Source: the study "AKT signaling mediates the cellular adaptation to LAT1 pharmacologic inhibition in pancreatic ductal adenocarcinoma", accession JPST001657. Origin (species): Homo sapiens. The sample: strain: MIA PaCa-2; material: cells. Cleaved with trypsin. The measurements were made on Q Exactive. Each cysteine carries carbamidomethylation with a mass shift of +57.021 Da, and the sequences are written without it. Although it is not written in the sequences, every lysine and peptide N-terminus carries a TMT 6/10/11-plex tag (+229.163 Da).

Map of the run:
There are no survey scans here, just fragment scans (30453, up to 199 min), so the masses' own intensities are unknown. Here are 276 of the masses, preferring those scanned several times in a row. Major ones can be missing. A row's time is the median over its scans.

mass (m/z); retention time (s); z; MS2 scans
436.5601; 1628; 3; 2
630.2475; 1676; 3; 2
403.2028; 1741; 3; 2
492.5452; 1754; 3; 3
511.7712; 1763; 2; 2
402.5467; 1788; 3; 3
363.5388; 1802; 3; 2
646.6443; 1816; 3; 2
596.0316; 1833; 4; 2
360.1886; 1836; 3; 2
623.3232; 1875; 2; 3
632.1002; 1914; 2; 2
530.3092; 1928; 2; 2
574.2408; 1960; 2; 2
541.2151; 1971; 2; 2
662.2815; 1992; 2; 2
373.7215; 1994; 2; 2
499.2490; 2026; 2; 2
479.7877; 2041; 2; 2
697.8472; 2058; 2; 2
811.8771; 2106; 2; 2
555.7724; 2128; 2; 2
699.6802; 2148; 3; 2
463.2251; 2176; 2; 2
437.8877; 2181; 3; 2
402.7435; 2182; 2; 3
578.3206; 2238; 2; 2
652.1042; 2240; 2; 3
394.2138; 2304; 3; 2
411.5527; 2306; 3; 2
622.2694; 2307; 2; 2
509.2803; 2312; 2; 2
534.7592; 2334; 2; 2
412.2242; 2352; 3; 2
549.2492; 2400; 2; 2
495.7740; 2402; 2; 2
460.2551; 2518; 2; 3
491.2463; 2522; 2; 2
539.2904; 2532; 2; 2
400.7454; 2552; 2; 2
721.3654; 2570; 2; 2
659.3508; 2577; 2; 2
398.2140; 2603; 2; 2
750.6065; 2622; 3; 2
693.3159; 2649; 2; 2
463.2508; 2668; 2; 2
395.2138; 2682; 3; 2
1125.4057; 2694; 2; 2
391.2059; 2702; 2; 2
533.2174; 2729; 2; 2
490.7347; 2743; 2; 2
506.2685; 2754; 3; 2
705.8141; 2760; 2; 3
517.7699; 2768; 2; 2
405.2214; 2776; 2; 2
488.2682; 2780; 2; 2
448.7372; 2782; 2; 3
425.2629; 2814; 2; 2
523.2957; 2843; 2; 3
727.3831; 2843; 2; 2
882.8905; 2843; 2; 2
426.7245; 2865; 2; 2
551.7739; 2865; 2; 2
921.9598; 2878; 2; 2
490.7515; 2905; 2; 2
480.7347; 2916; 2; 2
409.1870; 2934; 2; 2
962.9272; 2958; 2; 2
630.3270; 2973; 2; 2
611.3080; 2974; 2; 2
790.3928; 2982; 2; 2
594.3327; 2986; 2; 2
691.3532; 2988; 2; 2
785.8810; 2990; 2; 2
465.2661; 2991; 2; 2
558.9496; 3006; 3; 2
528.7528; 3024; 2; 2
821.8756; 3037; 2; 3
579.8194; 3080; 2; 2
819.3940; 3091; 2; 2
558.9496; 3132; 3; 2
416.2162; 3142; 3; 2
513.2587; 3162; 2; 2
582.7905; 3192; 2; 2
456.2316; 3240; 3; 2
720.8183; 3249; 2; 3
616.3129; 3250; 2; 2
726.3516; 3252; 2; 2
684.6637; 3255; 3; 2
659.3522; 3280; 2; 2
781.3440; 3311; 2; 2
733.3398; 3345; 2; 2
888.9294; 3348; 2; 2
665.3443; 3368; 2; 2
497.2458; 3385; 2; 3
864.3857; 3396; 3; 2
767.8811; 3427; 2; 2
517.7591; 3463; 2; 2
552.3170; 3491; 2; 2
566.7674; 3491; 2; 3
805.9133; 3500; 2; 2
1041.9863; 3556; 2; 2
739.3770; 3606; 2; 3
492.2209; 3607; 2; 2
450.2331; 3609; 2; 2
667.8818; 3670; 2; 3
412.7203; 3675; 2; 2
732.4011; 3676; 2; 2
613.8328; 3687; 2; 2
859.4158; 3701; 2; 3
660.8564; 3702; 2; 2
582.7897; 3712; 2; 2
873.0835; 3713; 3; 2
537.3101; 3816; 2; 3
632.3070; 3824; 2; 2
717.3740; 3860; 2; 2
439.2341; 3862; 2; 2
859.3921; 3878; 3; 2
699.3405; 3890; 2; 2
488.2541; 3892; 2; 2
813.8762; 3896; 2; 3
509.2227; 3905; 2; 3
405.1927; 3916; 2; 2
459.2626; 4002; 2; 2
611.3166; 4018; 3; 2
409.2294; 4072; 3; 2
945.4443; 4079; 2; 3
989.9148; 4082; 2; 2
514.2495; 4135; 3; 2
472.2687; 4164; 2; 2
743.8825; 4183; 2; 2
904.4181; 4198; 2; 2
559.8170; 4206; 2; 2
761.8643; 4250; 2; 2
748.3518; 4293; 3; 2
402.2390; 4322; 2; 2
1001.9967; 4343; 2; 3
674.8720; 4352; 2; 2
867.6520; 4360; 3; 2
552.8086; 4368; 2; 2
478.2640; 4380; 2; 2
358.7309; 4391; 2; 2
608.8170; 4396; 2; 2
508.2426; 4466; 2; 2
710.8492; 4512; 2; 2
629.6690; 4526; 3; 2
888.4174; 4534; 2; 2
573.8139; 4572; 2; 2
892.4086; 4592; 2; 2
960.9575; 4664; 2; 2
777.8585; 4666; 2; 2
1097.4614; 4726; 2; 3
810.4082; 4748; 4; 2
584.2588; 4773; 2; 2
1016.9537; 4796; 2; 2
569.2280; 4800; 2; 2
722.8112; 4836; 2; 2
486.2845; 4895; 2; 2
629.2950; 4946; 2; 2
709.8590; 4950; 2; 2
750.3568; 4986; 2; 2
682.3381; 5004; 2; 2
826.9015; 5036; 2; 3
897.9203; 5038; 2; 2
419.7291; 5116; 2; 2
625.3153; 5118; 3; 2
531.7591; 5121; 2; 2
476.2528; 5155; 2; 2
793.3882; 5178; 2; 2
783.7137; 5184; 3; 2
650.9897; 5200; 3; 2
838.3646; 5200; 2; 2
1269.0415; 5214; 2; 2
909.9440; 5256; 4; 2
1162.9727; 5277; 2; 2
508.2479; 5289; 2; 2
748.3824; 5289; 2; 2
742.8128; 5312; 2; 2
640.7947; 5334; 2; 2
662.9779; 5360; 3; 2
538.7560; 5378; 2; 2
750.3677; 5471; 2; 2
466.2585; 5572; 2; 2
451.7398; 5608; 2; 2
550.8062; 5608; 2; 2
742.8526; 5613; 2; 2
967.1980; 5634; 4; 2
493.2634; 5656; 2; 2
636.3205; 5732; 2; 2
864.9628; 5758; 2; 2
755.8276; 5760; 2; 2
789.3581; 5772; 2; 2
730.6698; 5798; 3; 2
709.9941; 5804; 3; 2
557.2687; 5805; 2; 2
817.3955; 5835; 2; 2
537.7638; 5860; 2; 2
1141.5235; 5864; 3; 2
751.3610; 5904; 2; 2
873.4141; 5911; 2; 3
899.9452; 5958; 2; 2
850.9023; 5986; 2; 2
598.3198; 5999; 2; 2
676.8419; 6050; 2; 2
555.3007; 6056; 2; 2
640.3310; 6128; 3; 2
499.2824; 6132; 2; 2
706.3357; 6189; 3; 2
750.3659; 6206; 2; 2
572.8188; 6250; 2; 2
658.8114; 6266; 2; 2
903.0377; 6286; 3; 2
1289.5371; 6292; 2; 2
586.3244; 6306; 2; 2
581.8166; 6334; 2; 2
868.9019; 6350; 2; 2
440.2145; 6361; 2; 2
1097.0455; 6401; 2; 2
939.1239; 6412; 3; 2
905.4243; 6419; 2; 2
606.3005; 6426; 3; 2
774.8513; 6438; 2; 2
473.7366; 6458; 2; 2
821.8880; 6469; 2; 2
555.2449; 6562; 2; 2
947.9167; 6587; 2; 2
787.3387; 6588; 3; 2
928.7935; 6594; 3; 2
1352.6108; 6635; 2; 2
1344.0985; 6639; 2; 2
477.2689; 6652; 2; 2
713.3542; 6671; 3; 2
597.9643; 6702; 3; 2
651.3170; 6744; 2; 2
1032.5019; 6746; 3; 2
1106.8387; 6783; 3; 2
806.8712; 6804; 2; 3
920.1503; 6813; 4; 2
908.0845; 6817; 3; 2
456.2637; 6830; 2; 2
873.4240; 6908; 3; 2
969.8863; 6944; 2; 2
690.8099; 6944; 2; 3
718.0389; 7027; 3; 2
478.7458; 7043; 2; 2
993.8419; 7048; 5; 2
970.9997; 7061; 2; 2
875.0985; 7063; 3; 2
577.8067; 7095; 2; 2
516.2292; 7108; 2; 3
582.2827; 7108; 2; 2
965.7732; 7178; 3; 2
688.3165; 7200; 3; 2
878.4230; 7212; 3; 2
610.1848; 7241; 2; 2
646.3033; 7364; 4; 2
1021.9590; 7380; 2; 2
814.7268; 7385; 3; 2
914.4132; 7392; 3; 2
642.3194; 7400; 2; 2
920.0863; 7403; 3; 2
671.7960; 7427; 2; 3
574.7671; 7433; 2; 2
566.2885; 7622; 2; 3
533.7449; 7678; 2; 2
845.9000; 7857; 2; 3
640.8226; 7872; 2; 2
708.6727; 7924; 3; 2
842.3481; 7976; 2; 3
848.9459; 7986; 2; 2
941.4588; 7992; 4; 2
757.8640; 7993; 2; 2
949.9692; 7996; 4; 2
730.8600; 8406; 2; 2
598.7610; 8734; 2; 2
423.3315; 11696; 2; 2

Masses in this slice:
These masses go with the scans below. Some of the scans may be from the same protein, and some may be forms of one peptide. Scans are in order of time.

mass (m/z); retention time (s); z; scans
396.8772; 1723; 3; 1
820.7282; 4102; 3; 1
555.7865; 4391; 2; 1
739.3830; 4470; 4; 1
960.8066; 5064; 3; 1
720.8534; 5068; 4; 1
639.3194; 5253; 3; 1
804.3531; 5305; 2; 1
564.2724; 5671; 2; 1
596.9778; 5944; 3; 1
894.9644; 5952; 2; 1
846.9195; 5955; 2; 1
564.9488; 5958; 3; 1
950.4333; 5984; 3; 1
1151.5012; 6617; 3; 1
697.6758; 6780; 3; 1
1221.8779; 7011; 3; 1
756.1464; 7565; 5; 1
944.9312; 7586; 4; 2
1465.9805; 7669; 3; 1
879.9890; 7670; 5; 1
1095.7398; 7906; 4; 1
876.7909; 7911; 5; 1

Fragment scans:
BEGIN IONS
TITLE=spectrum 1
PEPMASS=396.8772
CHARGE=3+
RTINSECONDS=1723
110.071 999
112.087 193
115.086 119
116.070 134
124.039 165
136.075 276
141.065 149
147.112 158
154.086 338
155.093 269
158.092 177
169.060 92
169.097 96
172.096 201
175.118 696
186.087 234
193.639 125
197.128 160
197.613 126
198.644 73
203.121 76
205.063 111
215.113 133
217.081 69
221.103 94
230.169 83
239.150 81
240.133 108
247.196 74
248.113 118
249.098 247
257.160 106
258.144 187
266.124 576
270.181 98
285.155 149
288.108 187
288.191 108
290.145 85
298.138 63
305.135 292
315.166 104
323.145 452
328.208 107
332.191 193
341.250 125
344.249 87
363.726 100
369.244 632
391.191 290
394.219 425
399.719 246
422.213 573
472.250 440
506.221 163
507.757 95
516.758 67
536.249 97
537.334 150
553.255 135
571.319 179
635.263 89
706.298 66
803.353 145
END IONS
Fragment matches:
ion	m/z
y1	175.118
y2	290.145
y3	391.191
y4	506.221
y5	635.263
y6	706.298
y7	803.353
b1^2	193.639
b5^2	399.719
b7^2	507.757
y1-17	158.092
b3-17	537.334
Imm-R-17	112.087
cleaved tag	230.169
Top hit: RPAEDTDR - confident, 99%
Protein: AT-rich interactive domain-containing protein 2 (ARID2, Q68CP9)

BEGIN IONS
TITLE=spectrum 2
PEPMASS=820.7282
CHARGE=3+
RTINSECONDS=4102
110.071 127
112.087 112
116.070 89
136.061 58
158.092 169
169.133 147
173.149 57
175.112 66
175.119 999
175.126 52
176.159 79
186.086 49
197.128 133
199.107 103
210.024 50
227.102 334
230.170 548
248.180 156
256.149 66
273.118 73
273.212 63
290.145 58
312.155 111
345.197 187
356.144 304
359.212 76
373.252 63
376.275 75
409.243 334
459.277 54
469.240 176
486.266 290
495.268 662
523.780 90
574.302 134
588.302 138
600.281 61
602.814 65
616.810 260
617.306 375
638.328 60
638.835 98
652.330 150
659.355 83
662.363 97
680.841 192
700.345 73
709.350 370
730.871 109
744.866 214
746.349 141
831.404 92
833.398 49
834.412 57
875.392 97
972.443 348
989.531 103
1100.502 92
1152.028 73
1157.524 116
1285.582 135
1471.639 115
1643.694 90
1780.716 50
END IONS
Fragment matches:
ion	m/z
y1	175.119
y2	290.145
y4	486.266
y5	617.306
y6	746.349
y7	875.392
y8	972.443
y10	1100.502
y11	1157.524
y13	1285.582
y15	1471.639
y17	1643.694
b1	345.197
b3^2	409.243
b5	989.531
b5^2	495.268
b6^2	523.780
b7^2	588.302
b8^2	616.810
b9^2	652.330
b10^2	680.841
b11^2	709.350
b12^2	744.866
y1-17	158.092
y2-17	273.118
y4-17	469.240
y5-17	600.281
b11-18^2	700.345
int. PV-28	169.133
int. GAG	186.086
int. PV	197.128
int. PE-28	199.107
int. PE	227.102
int. PVD	312.155
int. PEE	356.144
Imm-R-17	112.087
cleaved tag	230.170
Top hit: DKDGDGEGAGGAPEEMPVDR - confident, 99%
Protein: Retinoic acid receptor RXR-beta (RXRB, P28702)

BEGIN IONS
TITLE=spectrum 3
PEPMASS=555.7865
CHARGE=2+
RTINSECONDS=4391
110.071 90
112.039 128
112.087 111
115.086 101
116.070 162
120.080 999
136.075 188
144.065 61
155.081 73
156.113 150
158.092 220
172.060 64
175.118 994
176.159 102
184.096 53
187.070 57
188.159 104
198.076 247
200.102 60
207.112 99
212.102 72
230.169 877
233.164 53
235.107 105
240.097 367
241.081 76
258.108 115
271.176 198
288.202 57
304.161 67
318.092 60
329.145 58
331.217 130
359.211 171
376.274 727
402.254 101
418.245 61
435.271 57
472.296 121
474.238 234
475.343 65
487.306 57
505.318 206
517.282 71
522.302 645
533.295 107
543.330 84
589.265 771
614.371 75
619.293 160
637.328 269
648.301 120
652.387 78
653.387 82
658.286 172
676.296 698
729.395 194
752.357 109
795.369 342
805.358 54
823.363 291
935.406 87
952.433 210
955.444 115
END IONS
Fragment matches:
ion	m/z
y1	175.118
y2	288.202
y3	435.271
y4	522.302
y5	637.328
y6	752.357
b1	359.211
b2	474.238
b3	589.265
b4	676.296
b5	823.363
y1-17	158.092
y2-17	271.176
y3-17	418.245
b4-18	658.286
b5-18	805.358
a1	331.217
a4	648.301
a5	795.369
int. SF-28	207.112
int. SF	235.107
int. DDS	318.092
Imm-R-17	112.087
Imm-F	120.080
cleaved tag	230.169
Top hit: EDDSFLR - confident, 99%
Protein: DNA-directed RNA polymerase I subunit RPA2 (POLR1B, Q9H9Y6)

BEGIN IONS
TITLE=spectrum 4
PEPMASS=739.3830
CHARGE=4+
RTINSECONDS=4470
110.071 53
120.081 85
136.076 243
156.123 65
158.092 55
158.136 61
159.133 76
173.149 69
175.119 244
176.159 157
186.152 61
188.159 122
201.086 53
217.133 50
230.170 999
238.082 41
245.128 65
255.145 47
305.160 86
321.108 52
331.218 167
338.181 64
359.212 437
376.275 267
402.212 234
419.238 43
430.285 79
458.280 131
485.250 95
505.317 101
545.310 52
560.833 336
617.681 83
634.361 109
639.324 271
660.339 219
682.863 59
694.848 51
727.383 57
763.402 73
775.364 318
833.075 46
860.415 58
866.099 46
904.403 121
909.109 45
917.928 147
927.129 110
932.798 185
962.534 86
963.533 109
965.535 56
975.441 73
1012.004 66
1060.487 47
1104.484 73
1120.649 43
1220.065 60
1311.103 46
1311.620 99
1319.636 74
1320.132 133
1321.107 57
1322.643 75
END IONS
Fragment matches:
ion	m/z
y1	376.275
y2	505.317
y3	634.361
y4	763.402
y5	1120.649
y5^2	560.833
y7^2	682.863
y9^3	617.681
y12^3	727.383
y15^3	833.075
y16^3	866.099
b1	359.212
b2	458.280
b3	545.310
b4	660.339
b5	775.364
b6	904.403
b7	975.441
b8	1104.484
b11^2	860.415
b12^2	917.928
a1	331.218
a2	430.285
cleaved tag	230.170
Top hit: EVSDDEAEEKEDKEEEK - confident, 99%
Protein: Heat shock protein HSP 90-alpha (HSP90AA1, P07900)

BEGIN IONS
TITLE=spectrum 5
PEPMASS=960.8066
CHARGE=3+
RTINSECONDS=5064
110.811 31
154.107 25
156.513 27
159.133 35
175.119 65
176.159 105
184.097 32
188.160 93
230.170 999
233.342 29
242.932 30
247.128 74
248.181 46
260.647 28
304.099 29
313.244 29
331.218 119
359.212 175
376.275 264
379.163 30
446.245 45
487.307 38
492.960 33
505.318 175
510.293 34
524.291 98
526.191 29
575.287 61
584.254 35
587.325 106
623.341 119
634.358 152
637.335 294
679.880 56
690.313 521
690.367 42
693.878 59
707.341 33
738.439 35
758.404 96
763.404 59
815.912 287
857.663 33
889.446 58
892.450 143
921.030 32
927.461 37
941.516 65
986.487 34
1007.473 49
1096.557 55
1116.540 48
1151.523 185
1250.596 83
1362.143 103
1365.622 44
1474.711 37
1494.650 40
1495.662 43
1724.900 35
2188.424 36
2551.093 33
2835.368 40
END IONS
Fragment matches:
ion	m/z
y1	376.275
y2	505.318
y3	634.358
y4	763.404
y5	892.450
y6	1007.473
y8	1151.523
y9	1250.596
y10	1365.622
y11	1494.650
b1	359.212
b2	446.245
b3	575.287
b4	690.313
b5^2	524.291
b7^2	637.335
b8^2	693.878
b9^2	758.404
b10^2	815.912
y2-18	487.307
a1	331.218
int. PEIED	584.254
cleaved tag	230.170
y11 M+1	1495.662
Top hit: ESEDKPEIEDVGSDEEEEK - confident, 99%
Protein: Heat shock protein HSP 90-alpha (HSP90AA1, P07900)

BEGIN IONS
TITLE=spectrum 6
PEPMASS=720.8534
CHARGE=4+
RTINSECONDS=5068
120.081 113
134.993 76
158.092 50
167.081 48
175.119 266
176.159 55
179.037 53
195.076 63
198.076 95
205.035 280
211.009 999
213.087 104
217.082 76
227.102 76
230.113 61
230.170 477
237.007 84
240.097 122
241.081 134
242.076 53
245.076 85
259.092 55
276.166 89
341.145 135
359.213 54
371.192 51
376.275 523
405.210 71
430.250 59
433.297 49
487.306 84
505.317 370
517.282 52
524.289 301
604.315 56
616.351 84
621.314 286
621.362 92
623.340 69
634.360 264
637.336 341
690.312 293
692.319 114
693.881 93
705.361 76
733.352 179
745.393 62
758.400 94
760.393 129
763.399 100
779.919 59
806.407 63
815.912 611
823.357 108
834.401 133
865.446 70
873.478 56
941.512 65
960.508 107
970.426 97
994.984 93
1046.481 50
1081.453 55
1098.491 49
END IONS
Same neutral mass as scan 5, in a different charge state and at about the same time. Shared peaks include that scan's b7^2, b8^2, b9^2, b10^2, y1, y2, y3 and y4.
Fragment matches:
ion	m/z
y1	376.275
y2	505.317
y3	634.360
y4	763.399
b1	359.213
b4	690.312
b5^2	524.289
b7^2	637.336
b8^2	693.881
b9^2	758.400
b10^2	815.912
b11^2	865.446
b14^2	994.984
y2-18	487.306
y3-18	616.351
y4-18	745.393
cleaved tag	230.170
Top hit: ESEDKPEIEDVGSDEEEEK - fairly confident, 90%
Protein: Heat shock protein HSP 90-alpha (HSP90AA1, P07900)

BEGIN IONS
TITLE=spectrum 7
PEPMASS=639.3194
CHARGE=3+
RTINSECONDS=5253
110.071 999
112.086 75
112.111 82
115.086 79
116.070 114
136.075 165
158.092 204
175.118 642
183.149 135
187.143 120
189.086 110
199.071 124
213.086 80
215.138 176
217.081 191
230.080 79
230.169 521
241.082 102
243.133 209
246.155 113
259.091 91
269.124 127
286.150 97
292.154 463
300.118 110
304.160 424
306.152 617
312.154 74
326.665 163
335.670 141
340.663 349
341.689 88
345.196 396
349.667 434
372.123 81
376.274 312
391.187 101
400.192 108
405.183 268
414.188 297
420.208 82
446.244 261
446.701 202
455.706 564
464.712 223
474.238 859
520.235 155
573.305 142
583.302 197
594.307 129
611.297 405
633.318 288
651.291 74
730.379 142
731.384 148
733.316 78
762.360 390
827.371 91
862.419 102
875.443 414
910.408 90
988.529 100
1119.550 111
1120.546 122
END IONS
Fragment matches:
ion	m/z
y1	175.118
y2	304.160
y4	520.235
y5	633.318
y6	762.360
y7	875.443
y8	988.529
b1	345.196
b2	474.238
b3	611.297
b3^2	306.152
b4^2	349.667
b5	827.371
b5^2	414.188
b6^2	464.712
y1-17	158.092
y2-18	286.150
b4-18^2	340.663
b5-18^2	405.183
b6-18	910.408
b6-18^2	455.706
b13-18^2	862.419
a2	446.244
a3	583.302
int. TI-28	187.143
int. SE-28	189.086
int. SE-18	199.071
int. TI	215.138
int. SE	217.081
int. EE-18	241.082
int. IE	243.133
int. EE	259.091
Imm-H	110.071
Imm-R-17	112.086
cleaved tag	230.169
Top hit: DEHSETIIELSEER - confident, 99%
Protein: Girdin (CCDC88A, Q3V6T2)

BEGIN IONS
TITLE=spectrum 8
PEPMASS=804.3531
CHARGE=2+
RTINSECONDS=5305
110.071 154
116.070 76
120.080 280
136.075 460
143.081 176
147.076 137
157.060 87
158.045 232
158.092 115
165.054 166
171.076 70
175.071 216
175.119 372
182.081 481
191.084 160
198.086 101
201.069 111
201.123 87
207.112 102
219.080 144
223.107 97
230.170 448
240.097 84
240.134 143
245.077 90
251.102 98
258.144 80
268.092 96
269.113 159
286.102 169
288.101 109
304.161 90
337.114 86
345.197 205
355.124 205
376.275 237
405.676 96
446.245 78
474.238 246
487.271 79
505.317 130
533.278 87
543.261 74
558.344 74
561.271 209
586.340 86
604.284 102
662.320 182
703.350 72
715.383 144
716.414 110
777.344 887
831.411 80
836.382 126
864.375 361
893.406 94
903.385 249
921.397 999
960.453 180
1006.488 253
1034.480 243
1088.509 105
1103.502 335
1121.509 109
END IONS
Fragment matches:
ion	m/z
y1	182.081
y2	269.113
b1	345.197
b2	474.238
b3	561.271
b4	662.320
b5	777.344
b6	864.375
b7	921.397
b8	1034.480
b9	1121.509
y2-18	251.102
b3-18	543.261
b7-18	903.385
b9-18	1103.502
a2	446.245
a3	533.278
a6	836.382
a7	893.406
a8	1006.488
int. SS-28	147.076
int. SS-18	157.060
int. SS	175.071
int. SM-28	191.084
int. SM-18	201.069
int. LS	201.123
int. SM	219.080
int. SGL-18	240.134
int. SGL	258.144
Imm-Y	136.075
cleaved tag	230.170
Top hit: DESTDSGLSMSSY - confident, 99%
Protein: Transcriptional coactivator YAP1 (YAP1, P46937)

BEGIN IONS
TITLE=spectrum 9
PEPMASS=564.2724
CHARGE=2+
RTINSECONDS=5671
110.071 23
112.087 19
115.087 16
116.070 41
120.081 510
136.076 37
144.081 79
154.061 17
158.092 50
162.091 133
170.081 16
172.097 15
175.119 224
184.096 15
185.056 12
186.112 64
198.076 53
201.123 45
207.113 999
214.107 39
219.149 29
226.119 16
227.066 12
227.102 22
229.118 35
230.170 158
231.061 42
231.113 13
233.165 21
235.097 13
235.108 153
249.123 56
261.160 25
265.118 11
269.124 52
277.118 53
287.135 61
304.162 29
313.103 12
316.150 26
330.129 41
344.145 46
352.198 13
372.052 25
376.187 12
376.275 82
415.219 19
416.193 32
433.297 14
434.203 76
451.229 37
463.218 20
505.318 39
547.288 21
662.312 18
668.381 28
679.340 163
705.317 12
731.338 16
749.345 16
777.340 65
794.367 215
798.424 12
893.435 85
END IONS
Fragment matches: no ion series assigned
Top hit: no peptide assigned

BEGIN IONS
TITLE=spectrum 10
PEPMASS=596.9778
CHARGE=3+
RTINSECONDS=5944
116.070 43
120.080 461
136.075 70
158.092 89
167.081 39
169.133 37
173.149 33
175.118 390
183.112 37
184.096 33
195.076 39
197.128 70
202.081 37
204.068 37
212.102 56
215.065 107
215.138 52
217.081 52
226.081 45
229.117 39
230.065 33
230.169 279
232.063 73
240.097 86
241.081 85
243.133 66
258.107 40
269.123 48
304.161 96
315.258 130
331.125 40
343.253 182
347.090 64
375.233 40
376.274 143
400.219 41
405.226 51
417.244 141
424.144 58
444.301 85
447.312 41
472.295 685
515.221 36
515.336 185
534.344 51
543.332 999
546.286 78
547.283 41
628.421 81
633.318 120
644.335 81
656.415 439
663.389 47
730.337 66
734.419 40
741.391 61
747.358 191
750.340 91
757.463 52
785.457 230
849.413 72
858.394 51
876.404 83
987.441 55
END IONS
Fragment matches:
ion	m/z
y1	175.118
y2	304.161
y3	417.244
y4	546.286
y5	633.318
y6	747.358
y7	876.404
b1	343.253
b2	472.295
b3	543.332
b4	656.415
b5	785.457
y1-17	158.092
y3-17	400.219
y6-17	730.337
y7-18	858.394
y8-17	987.441
a1	315.258
a2	444.301
a3	515.336
a4	628.421
a5	757.463
int. NS	202.081
int. LE-28	215.138
int. SE	217.081
int. EQ-18	240.097
int. LE	243.133
int. EQ	258.107
int. ENS	331.125
cleaved tag	230.169
Top hit: IEALEQENSELER - confident, 99%
Protein: Girdin (CCDC88A, Q3V6T2)

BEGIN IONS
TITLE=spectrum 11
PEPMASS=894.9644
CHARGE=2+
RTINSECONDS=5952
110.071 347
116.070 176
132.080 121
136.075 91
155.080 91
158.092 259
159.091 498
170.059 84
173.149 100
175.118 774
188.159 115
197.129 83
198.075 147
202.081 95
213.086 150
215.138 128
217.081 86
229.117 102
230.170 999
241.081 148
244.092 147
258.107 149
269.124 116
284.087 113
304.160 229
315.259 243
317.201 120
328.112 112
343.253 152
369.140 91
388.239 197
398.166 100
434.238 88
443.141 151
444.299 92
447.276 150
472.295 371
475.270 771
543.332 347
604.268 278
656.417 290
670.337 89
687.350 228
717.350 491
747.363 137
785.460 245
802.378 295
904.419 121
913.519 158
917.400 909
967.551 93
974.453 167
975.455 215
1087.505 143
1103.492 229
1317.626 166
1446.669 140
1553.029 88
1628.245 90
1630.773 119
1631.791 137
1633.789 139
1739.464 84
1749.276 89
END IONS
The same neutral mass as scan 10, in a different charge state and at about the same time. Shared peaks include scan 10's b1, b2, b3, b4, b5, y1, y2 and y6.
Fragment matches:
ion	m/z
y1	175.118
y2	304.160
y6	747.363
y11	1317.626
y12	1446.669
b1	343.253
b2	472.295
b3	543.332
b4	656.417
b5	785.460
b6	913.519
y1-17	158.092
a1	315.259
a2	444.299
cleaved tag	230.170
Top hit: IEALEQENSELER - confident, 99%
Protein: Girdin (CCDC88A, Q3V6T2)

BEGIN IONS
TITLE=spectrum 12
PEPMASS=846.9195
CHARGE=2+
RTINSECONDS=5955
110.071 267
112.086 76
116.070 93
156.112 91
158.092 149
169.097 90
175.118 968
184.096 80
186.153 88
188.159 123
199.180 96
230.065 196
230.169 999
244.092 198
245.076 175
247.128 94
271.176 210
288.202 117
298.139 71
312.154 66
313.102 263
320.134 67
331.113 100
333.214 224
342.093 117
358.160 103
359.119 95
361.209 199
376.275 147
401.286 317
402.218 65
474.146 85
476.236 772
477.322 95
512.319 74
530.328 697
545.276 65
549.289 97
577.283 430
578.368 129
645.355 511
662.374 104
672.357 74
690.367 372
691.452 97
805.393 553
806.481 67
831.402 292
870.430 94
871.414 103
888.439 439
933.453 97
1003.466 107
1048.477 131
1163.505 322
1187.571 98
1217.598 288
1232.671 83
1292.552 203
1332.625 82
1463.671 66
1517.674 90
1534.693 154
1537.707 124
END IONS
Fragment matches:
ion	m/z
y1	175.118
y2	288.202
y3	401.286
y4	530.328
y5	645.355
y7	888.439
y8	1003.466
y10	1217.598
y11	1332.625
b1	361.209
b2	476.236
b3	577.283
b4	690.367
b5	805.393
b6	933.453
b7	1048.477
b8	1163.505
b9	1292.552
y1-17	158.092
y2-17	271.176
y4-18	512.319
y7-18	870.430
y7-17	871.414
b4-18	672.357
a1	333.214
a3	549.289
a4	662.374
int. DQ	244.092
int. DE	245.076
int. DEL	358.160
int. DQD	359.119
int. DQDD	474.146
Imm-R-17	112.086
cleaved tag	230.169
Top hit: MDTIDQDDELIR - confident, 99%
Protein: Ubiquitin carboxyl-terminal hydrolase 9X (USP9X, Q93008)

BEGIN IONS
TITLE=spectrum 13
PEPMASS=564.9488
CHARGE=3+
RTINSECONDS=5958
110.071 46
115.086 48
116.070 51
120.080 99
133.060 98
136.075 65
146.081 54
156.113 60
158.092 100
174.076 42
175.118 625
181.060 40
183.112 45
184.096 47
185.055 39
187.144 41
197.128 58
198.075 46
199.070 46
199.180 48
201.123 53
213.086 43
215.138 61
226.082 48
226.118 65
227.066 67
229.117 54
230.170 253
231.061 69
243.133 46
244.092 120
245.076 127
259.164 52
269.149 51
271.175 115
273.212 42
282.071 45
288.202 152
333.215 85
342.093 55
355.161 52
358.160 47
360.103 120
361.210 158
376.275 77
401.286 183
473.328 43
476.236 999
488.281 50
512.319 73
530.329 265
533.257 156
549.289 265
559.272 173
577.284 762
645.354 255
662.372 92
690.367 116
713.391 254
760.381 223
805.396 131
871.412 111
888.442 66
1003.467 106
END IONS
Same neutral mass as scan 12, in a different charge state and at about the same time. The peaks in common include scan 12's b5, y1, y2, y3, y4, y5, y7 and y8.
Fragment matches:
ion	m/z
y1	175.118
y2	288.202
y3	401.286
y4	530.329
y5	645.354
y6	760.381
y7	888.442
y8	1003.467
b1	361.210
b2	476.236
b3	577.284
b4	690.367
b5	805.396
y1-17	158.092
y2-17	271.175
y4-18	512.319
y7-17	871.412
a1	333.215
a3	549.289
a4	662.372
precursor-17^3	559.272
int. TI-28	187.144
int. TI-18	197.128
int. ID-28	201.123
int. TI	215.138
int. DE-18	227.066
int. ID	229.117
int. DD	231.061
int. EL	243.133
int. DQ	244.092
int. DE	245.076
int. DDE-18	342.093
int. DEL	358.160
int. DDE	360.103
cleaved tag	230.170
Top hit: MDTIDQDDELIR - confident, 99%
Protein: Ubiquitin carboxyl-terminal hydrolase 9X (USP9X, Q93008)

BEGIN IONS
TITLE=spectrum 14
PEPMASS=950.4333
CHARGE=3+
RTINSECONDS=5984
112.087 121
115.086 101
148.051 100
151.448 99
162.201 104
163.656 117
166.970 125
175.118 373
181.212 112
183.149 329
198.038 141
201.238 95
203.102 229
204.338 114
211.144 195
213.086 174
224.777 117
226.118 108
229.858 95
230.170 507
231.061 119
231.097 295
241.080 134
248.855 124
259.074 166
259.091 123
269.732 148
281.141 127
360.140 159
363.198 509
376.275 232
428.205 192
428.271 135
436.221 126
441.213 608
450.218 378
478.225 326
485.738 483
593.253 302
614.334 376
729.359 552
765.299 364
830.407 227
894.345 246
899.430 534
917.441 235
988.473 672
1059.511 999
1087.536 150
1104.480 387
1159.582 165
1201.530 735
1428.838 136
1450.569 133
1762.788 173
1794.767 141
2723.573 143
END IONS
Fragment matches:
ion	m/z
y1	175.118
y3	363.198
y4	478.225
y5	593.253
y7	765.299
y8	894.345
y10	1104.480
y11	1201.530
b2	428.271
b4	614.334
b5	729.359
b6	830.407
b7	917.441
b8	988.473
b9	1059.511
b7-18	899.430
int. PL-28	183.149
int. TE-28	203.102
int. PL	211.144
int. TE-18	213.086
int. DD	231.061
int. TE	231.097
int. EE-18	241.080
int. EE	259.091
int. TEE	360.140
Imm-R-17	112.087
cleaved tag	230.170
Top hit: PTADDTSAAVTEEMPPLEGDDDTSR - confident, 99%
Protein: Heat shock protein HSP 90-alpha (HSP90AA1, P07900) (or a close relative)

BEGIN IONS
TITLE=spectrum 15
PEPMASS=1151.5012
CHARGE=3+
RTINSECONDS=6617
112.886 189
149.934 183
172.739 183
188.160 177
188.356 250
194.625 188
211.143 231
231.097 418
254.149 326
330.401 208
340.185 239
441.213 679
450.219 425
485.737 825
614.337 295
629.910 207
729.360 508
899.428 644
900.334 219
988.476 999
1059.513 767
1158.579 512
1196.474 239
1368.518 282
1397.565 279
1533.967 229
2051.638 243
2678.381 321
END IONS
Relative to scan 14, this peptide measures about 603.20 Da heavier. Recurring here: that scan's b4, b5, b8 and b9. Shifted by that mass: scan 14's y5 to 1196.474 (y10 here), y7 to 1368.518 (y12 here).
Fragment matches:
ion	m/z
y10	1196.474
y12	1368.518
b4	614.337
b5	729.360
b8	988.476
b9	1059.513
b10	1158.579
b7-18	899.428
int. PL	211.143
int. TE	231.097
int. PLE	340.185
Top hit: PTADDTSAAVTEEMPPLEGDDDTSRMEEVD - tentative, 60%
Protein: Heat shock protein HSP 90-alpha (HSP90AA1, P07900), if the peptide is right

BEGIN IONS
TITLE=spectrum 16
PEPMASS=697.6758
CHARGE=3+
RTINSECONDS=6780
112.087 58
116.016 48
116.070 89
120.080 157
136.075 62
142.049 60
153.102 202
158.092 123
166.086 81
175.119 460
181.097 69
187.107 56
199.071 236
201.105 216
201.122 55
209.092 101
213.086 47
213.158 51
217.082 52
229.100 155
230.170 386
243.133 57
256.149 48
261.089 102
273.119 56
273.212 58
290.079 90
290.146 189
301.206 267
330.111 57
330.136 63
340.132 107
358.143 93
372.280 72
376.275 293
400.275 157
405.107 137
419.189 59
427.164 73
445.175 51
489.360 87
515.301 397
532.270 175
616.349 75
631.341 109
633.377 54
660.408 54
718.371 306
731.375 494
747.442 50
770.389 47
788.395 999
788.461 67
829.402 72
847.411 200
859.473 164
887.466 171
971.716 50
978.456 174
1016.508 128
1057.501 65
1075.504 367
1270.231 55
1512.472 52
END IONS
Fragment matches:
ion	m/z
y1	175.119
y2	290.146
y3	419.189
y4	532.270
y5	631.341
y6	718.371
y7	847.411
y8	978.456
y9	1075.504
b1	301.206
b2	400.275
b3	515.301
b4	616.349
b5	731.375
b6	788.395
b7	887.466
b8	1016.508
y1-17	158.092
y2-17	273.119
y7-18	829.402
y9-18	1057.501
b6-18	770.389
a1	273.212
a2	372.280
a7	859.473
int. SV	187.107
int. DT-18	199.071
int. PM-28	201.105
int. VL	213.158
int. DT	217.082
int. PM	229.100
int. LE	243.133
int. ME	261.089
int. EPM-18	340.132
int. EPM	358.143
int. PMES	445.175
Imm-R-17	112.087
cleaved tag	230.170
Top hit: AVDTDGVEPMESVLEDR - confident, 99%
Protein: Glutamyl-tRNA(Gln) amidotransferase subunit C, mitochondrial (GATC, O43716)

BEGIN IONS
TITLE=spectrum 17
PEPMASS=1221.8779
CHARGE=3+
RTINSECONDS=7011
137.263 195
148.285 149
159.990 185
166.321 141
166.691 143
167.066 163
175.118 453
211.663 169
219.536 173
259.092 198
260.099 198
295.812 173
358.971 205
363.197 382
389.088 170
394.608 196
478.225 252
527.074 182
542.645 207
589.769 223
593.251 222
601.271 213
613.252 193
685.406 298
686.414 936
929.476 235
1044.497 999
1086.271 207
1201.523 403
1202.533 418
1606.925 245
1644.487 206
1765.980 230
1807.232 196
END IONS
Compared with scan 14, the neutral mass is about 814.33 Da heavier. Recurring here: scan 14's y1, y3, y4, y5 and y11.
Fragment matches:
ion	m/z
y1	175.118
y3	363.197
y4	478.225
y5	593.251
y11	1201.523
y11^2	601.271
b5	685.406
b7	929.476
b8	1044.497
y11 M+1	1202.533
Top hit: GLGIDEDDPTADDTSAAVTEEMPPLEGDDDTSR - fairly confident, 90%
Protein: Heat shock protein HSP 90-alpha (HSP90AA1, P07900)

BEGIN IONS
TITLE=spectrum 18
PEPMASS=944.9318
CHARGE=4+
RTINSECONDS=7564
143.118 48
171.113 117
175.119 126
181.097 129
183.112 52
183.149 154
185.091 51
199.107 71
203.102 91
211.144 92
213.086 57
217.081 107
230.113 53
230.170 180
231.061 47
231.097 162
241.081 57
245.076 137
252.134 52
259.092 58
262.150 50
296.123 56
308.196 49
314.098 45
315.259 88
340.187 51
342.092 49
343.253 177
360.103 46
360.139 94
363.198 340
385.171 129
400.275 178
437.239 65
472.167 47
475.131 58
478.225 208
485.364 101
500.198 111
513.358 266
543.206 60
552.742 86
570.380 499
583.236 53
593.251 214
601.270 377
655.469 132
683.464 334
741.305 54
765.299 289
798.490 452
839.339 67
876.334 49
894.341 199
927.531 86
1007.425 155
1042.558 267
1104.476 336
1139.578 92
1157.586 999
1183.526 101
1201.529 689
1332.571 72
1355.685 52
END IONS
Relative to scan 17, this peptide measures about 113.09 Da heavier. Shared peaks include scan 17's y1, y3, y4, y5, y11 and y11^2. Moved by the same mass: scan 17's b5 to 798.490 (b6 here), b7 to 1042.558 (b8 here), b8 to 1157.586 (b9 here).
Fragment matches:
ion	m/z
y1	175.119
y2	262.150
y3	363.198
y4	478.225
y5	593.251
y7	765.299
y8	894.341
y9	1007.425
y10	1104.476
y10^2	552.742
y11	1201.529
y11^2	601.270
y12	1332.571
b1	343.253
b2	400.275
b3	513.358
b4	570.380
b5	683.464
b6	798.490
b7	927.531
b8	1042.558
b9	1157.586
b11	1355.685
y8-18	876.334
y11-18	1183.526
b9-18	1139.578
a1	315.259
a3	485.364
a5	655.469
int. GL-28	143.118
int. GL	171.113
int. PT-18	181.097
int. PL-28	183.149
int. DP-28	185.091
int. PT	199.107
int. TE-28	203.102
int. PL	211.144
int. DP	213.086
int. DT	217.081
int. SAA	230.113
int. DD	231.061
int. TE	231.097
int. EE-18	241.081
int. DE	245.076
int. EE	259.092
int. PPL	308.196
int. PLE	340.187
int. DED-18	342.092
int. DED	360.103
int. TEE	360.139
int. DPTA	385.171
int. PPLE	437.239
int. DEDD	475.131
int. PTADD	500.198
cleaved tag	230.170
Top hit: LGLGIDEDDPTADDTSAAVTEEMPPLEGDDDTSR - confident, 99%
Protein: Heat shock protein HSP 90-alpha (HSP90AA1, P07900)

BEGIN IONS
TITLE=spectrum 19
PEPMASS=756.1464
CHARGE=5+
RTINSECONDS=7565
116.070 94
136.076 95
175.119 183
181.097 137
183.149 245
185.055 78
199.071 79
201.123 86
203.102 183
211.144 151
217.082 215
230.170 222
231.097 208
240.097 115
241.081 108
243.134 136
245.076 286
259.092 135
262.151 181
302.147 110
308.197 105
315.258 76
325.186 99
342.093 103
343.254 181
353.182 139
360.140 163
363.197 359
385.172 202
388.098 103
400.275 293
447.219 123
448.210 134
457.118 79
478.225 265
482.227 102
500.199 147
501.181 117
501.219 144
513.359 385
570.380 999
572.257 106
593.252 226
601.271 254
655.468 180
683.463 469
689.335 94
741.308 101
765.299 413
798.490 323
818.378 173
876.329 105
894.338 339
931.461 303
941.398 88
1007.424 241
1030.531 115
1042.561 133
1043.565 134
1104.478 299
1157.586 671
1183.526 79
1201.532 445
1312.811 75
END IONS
Same neutral mass as scan 18, at another charge and at about the same time. The peaks in common include that scan's y4, y5, y7, y8, y9, y10, y11 and y11^2.
Fragment matches:
ion	m/z
y1	175.119
y2	262.151
y3	363.197
y4	478.225
y5	593.252
y7	765.299
y8	894.338
y9	1007.424
y10	1104.478
y11	1201.532
y11^2	601.271
b1	343.254
b2	400.275
b3	513.359
b4	570.380
b5	683.463
b6	798.490
b8	1042.561
b9	1157.586
y8-18	876.329
y11-18	1183.526
a1	315.258
a5	655.468
int. PL-28	183.149
int. DT-18	199.071
int. VT	201.123
int. TE-28	203.102
int. PL	211.144
int. DT	217.082
int. TE	231.097
int. EE-18	241.081
int. LE	243.134
int. DE	245.076
int. EE	259.092
int. PPL	308.197
int. TEE	360.140
int. DPTA	385.172
int. PTADD	500.199
cleaved tag	230.170
b8 M+1	1043.565
Top hit: LGLGIDEDDPTADDTSAAVTEEMPPLEGDDDTSR - confident, 99%
Protein: Heat shock protein HSP 90-alpha (HSP90AA1, P07900)

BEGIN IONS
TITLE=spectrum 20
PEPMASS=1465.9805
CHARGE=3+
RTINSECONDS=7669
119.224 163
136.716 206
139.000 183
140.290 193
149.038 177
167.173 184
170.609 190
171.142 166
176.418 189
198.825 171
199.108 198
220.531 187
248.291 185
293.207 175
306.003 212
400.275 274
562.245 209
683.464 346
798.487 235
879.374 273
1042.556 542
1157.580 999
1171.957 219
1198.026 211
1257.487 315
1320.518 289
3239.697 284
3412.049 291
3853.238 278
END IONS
Fragment matches:
ion	m/z
b2	400.275
b5	683.464
b6	798.487
b8	1042.556
b9	1157.580
Top hit: LGLGIDEDDPTADDTSAAVTEEM(+15.99)PPLEGDDDTSRMEEVD - doubtful, 30%; alternatively LGLGIDEDDPTADDTSAAVTEEMPPLEGDDDTSRM(+15.99)EEVD - doubtful, 30%
Too few site-determining ions to place the modification firmly.
Protein: Heat shock protein HSP 90-alpha (HSP90AA1, P07900), if the peptide is right

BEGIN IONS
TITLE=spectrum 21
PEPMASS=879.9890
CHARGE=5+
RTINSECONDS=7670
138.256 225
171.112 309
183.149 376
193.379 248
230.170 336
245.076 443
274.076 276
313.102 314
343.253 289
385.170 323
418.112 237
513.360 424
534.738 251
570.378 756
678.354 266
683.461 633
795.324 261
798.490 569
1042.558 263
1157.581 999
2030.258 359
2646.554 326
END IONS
Fragment matches:
ion	m/z
b1	343.253
b3	513.360
b4	570.378
b5	683.461
b6	798.490
b8	1042.558
b9	1157.581
int. GL	171.112
int. DE	245.076
int. DPTA	385.170
cleaved tag	230.170
Top hit: LGLGIDEDDPTADDTSAAVTEEM(+15.99)PPLEGDDDTSRMEEVD - doubtful, 30%; alternatively LGLGIDEDDPTADDTSAAVTEEMPPLEGDDDTSRM(+15.99)EEVD - doubtful, 30%
Too few site-determining ions to place the modification firmly.
Protein: Heat shock protein HSP 90-alpha (HSP90AA1, P07900), if the peptide is right

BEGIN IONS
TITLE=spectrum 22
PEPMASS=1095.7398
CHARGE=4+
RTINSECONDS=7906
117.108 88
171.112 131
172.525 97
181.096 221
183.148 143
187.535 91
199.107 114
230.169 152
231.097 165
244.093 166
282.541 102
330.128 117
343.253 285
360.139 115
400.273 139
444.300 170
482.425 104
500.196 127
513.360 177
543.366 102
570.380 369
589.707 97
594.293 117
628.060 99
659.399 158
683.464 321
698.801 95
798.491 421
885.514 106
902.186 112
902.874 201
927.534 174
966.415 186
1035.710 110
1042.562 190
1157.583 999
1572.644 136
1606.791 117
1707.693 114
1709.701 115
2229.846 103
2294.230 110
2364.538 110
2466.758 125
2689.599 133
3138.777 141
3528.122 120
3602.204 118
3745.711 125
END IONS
Relative to scan 18, the neutral mass is about 603.23 Da heavier. Recurring here: scan 18's b2, b3, b4, b5, b6, b7, b8 and b9. Shifted by that mass, divided by the ion's charge: that scan's y3 to 966.415 (y8 here), y10 to 1707.693 (y15 here), y11^2 to 902.874 (y16^2 here).
Fragment matches:
ion	m/z
y8	966.415
y15	1707.693
y16^2	902.874
b1	343.253
b2	400.273
b3	513.360
b4	570.380
b5	683.464
b6	798.491
b7	927.534
b8	1042.562
b9	1157.583
int. GL	171.112
int. PT-18	181.096
int. PT	199.107
int. TE	231.097
int. TEE	360.139
int. PTADD	500.196
cleaved tag	230.169
Top hit: LGLGIDEDDPTADDTSAAVTEEMPPLEGDDDTSRMEEVD - fairly confident, 90%
Protein: Heat shock protein HSP 90-alpha (HSP90AA1, P07900)

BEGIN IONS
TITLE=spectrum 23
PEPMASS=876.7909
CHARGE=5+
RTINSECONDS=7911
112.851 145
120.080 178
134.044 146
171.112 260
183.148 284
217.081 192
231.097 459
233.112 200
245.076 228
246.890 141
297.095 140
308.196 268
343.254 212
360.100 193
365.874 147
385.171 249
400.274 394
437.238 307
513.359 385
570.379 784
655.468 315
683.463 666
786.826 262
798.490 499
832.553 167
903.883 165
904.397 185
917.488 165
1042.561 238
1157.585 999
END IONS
The same neutral mass as scan 22, at another charge and at about the same time. The peaks in common include that scan's b1, b2, b3, b4, b5, b6, b8 and b9.
Fragment matches:
ion	m/z
y1	134.044
y2	233.112
b1	343.254
b2	400.274
b3	513.359
b4	570.379
b5	683.463
b6	798.490
b8	1042.561
b9	1157.585
a5	655.468
int. GL	171.112
int. DT	217.081
int. TE	231.097
int. DE	245.076
int. PPL	308.196
int. DED	360.100
int. DPTA	385.171
int. PPLE	437.238
Top hit: LGLGIDEDDPTADDTSAAVTEEMPPLEGDDDTSRMEEVD - fairly confident, 90%
Protein: Heat shock protein HSP 90-alpha (HSP90AA1, P07900)

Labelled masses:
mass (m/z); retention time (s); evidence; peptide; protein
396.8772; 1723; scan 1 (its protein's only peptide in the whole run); RPAEDTDR; ARID2 (rests on one peptide)
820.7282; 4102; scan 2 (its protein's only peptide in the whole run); DKDGDGEGAGGAPEEMPVDR; RXRB (rests on one peptide)
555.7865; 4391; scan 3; EDDSFLR; POLR1B
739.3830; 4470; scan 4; EVSDDEAEEKEDKEEEK; HSP90AA1
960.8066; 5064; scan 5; ESEDKPEIEDVGSDEEEEK; HSP90AA1
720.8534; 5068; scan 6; ESEDKPEIEDVGSDEEEEK; HSP90AA1
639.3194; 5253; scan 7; DEHSETIIELSEER; CCDC88A
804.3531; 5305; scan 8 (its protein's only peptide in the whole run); DESTDSGLSMSSY; YAP1 (rests on one peptide)
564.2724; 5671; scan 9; not assigned; -
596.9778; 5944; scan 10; IEALEQENSELER; CCDC88A
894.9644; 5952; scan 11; IEALEQENSELER; CCDC88A
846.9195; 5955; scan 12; MDTIDQDDELIR; USP9X
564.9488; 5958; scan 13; MDTIDQDDELIR; USP9X
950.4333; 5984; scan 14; PTADDTSAAVTEEMPPLEGDDDTSR; HSP90AA1 (or a close relative)
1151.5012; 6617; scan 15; PTADDTSAAVTEEMPPLEGDDDTSRMEEVD (uncertain); HSP90AA1, if the peptide is right
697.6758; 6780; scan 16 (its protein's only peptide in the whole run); AVDTDGVEPMESVLEDR; GATC (rests on one peptide)
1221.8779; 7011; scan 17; GLGIDEDDPTADDTSAAVTEEMPPLEGDDDTSR; HSP90AA1
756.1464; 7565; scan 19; LGLGIDEDDPTADDTSAAVTEEMPPLEGDDDTSR; HSP90AA1
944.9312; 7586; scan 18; LGLGIDEDDPTADDTSAAVTEEMPPLEGDDDTSR; HSP90AA1
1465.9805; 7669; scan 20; LGLGIDEDDPTADDTSAAVTEEM(+15.99)PPLEGDDDTSRMEEVD (only a guess); HSP90AA1, if the peptide is right
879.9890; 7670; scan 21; LGLGIDEDDPTADDTSAAVTEEM(+15.99)PPLEGDDDTSRMEEVD (only a guess); HSP90AA1, if the peptide is right
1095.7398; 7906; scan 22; LGLGIDEDDPTADDTSAAVTEEMPPLEGDDDTSRMEEVD; HSP90AA1
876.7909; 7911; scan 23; LGLGIDEDDPTADDTSAAVTEEMPPLEGDDDTSRMEEVD; HSP90AA1

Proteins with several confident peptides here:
- Scans 4, 5, 6, 14, 17, 18, 19, 22 and 23: 6 peptides of Heat shock protein HSP 90-alpha (HSP90AA1, P07900). These scans cover residues 229-245, 251-269 and 694-732 of its 732 residues. 1 of the peptides could also come from a close relative. Scans 15, 20 and 21 may belong here too.
- Scans 7, 10 and 11: 2 peptides of Girdin (CCDC88A, Q3V6T2). These scans cover residues 205-218 and 658-670 of its 1871 residues.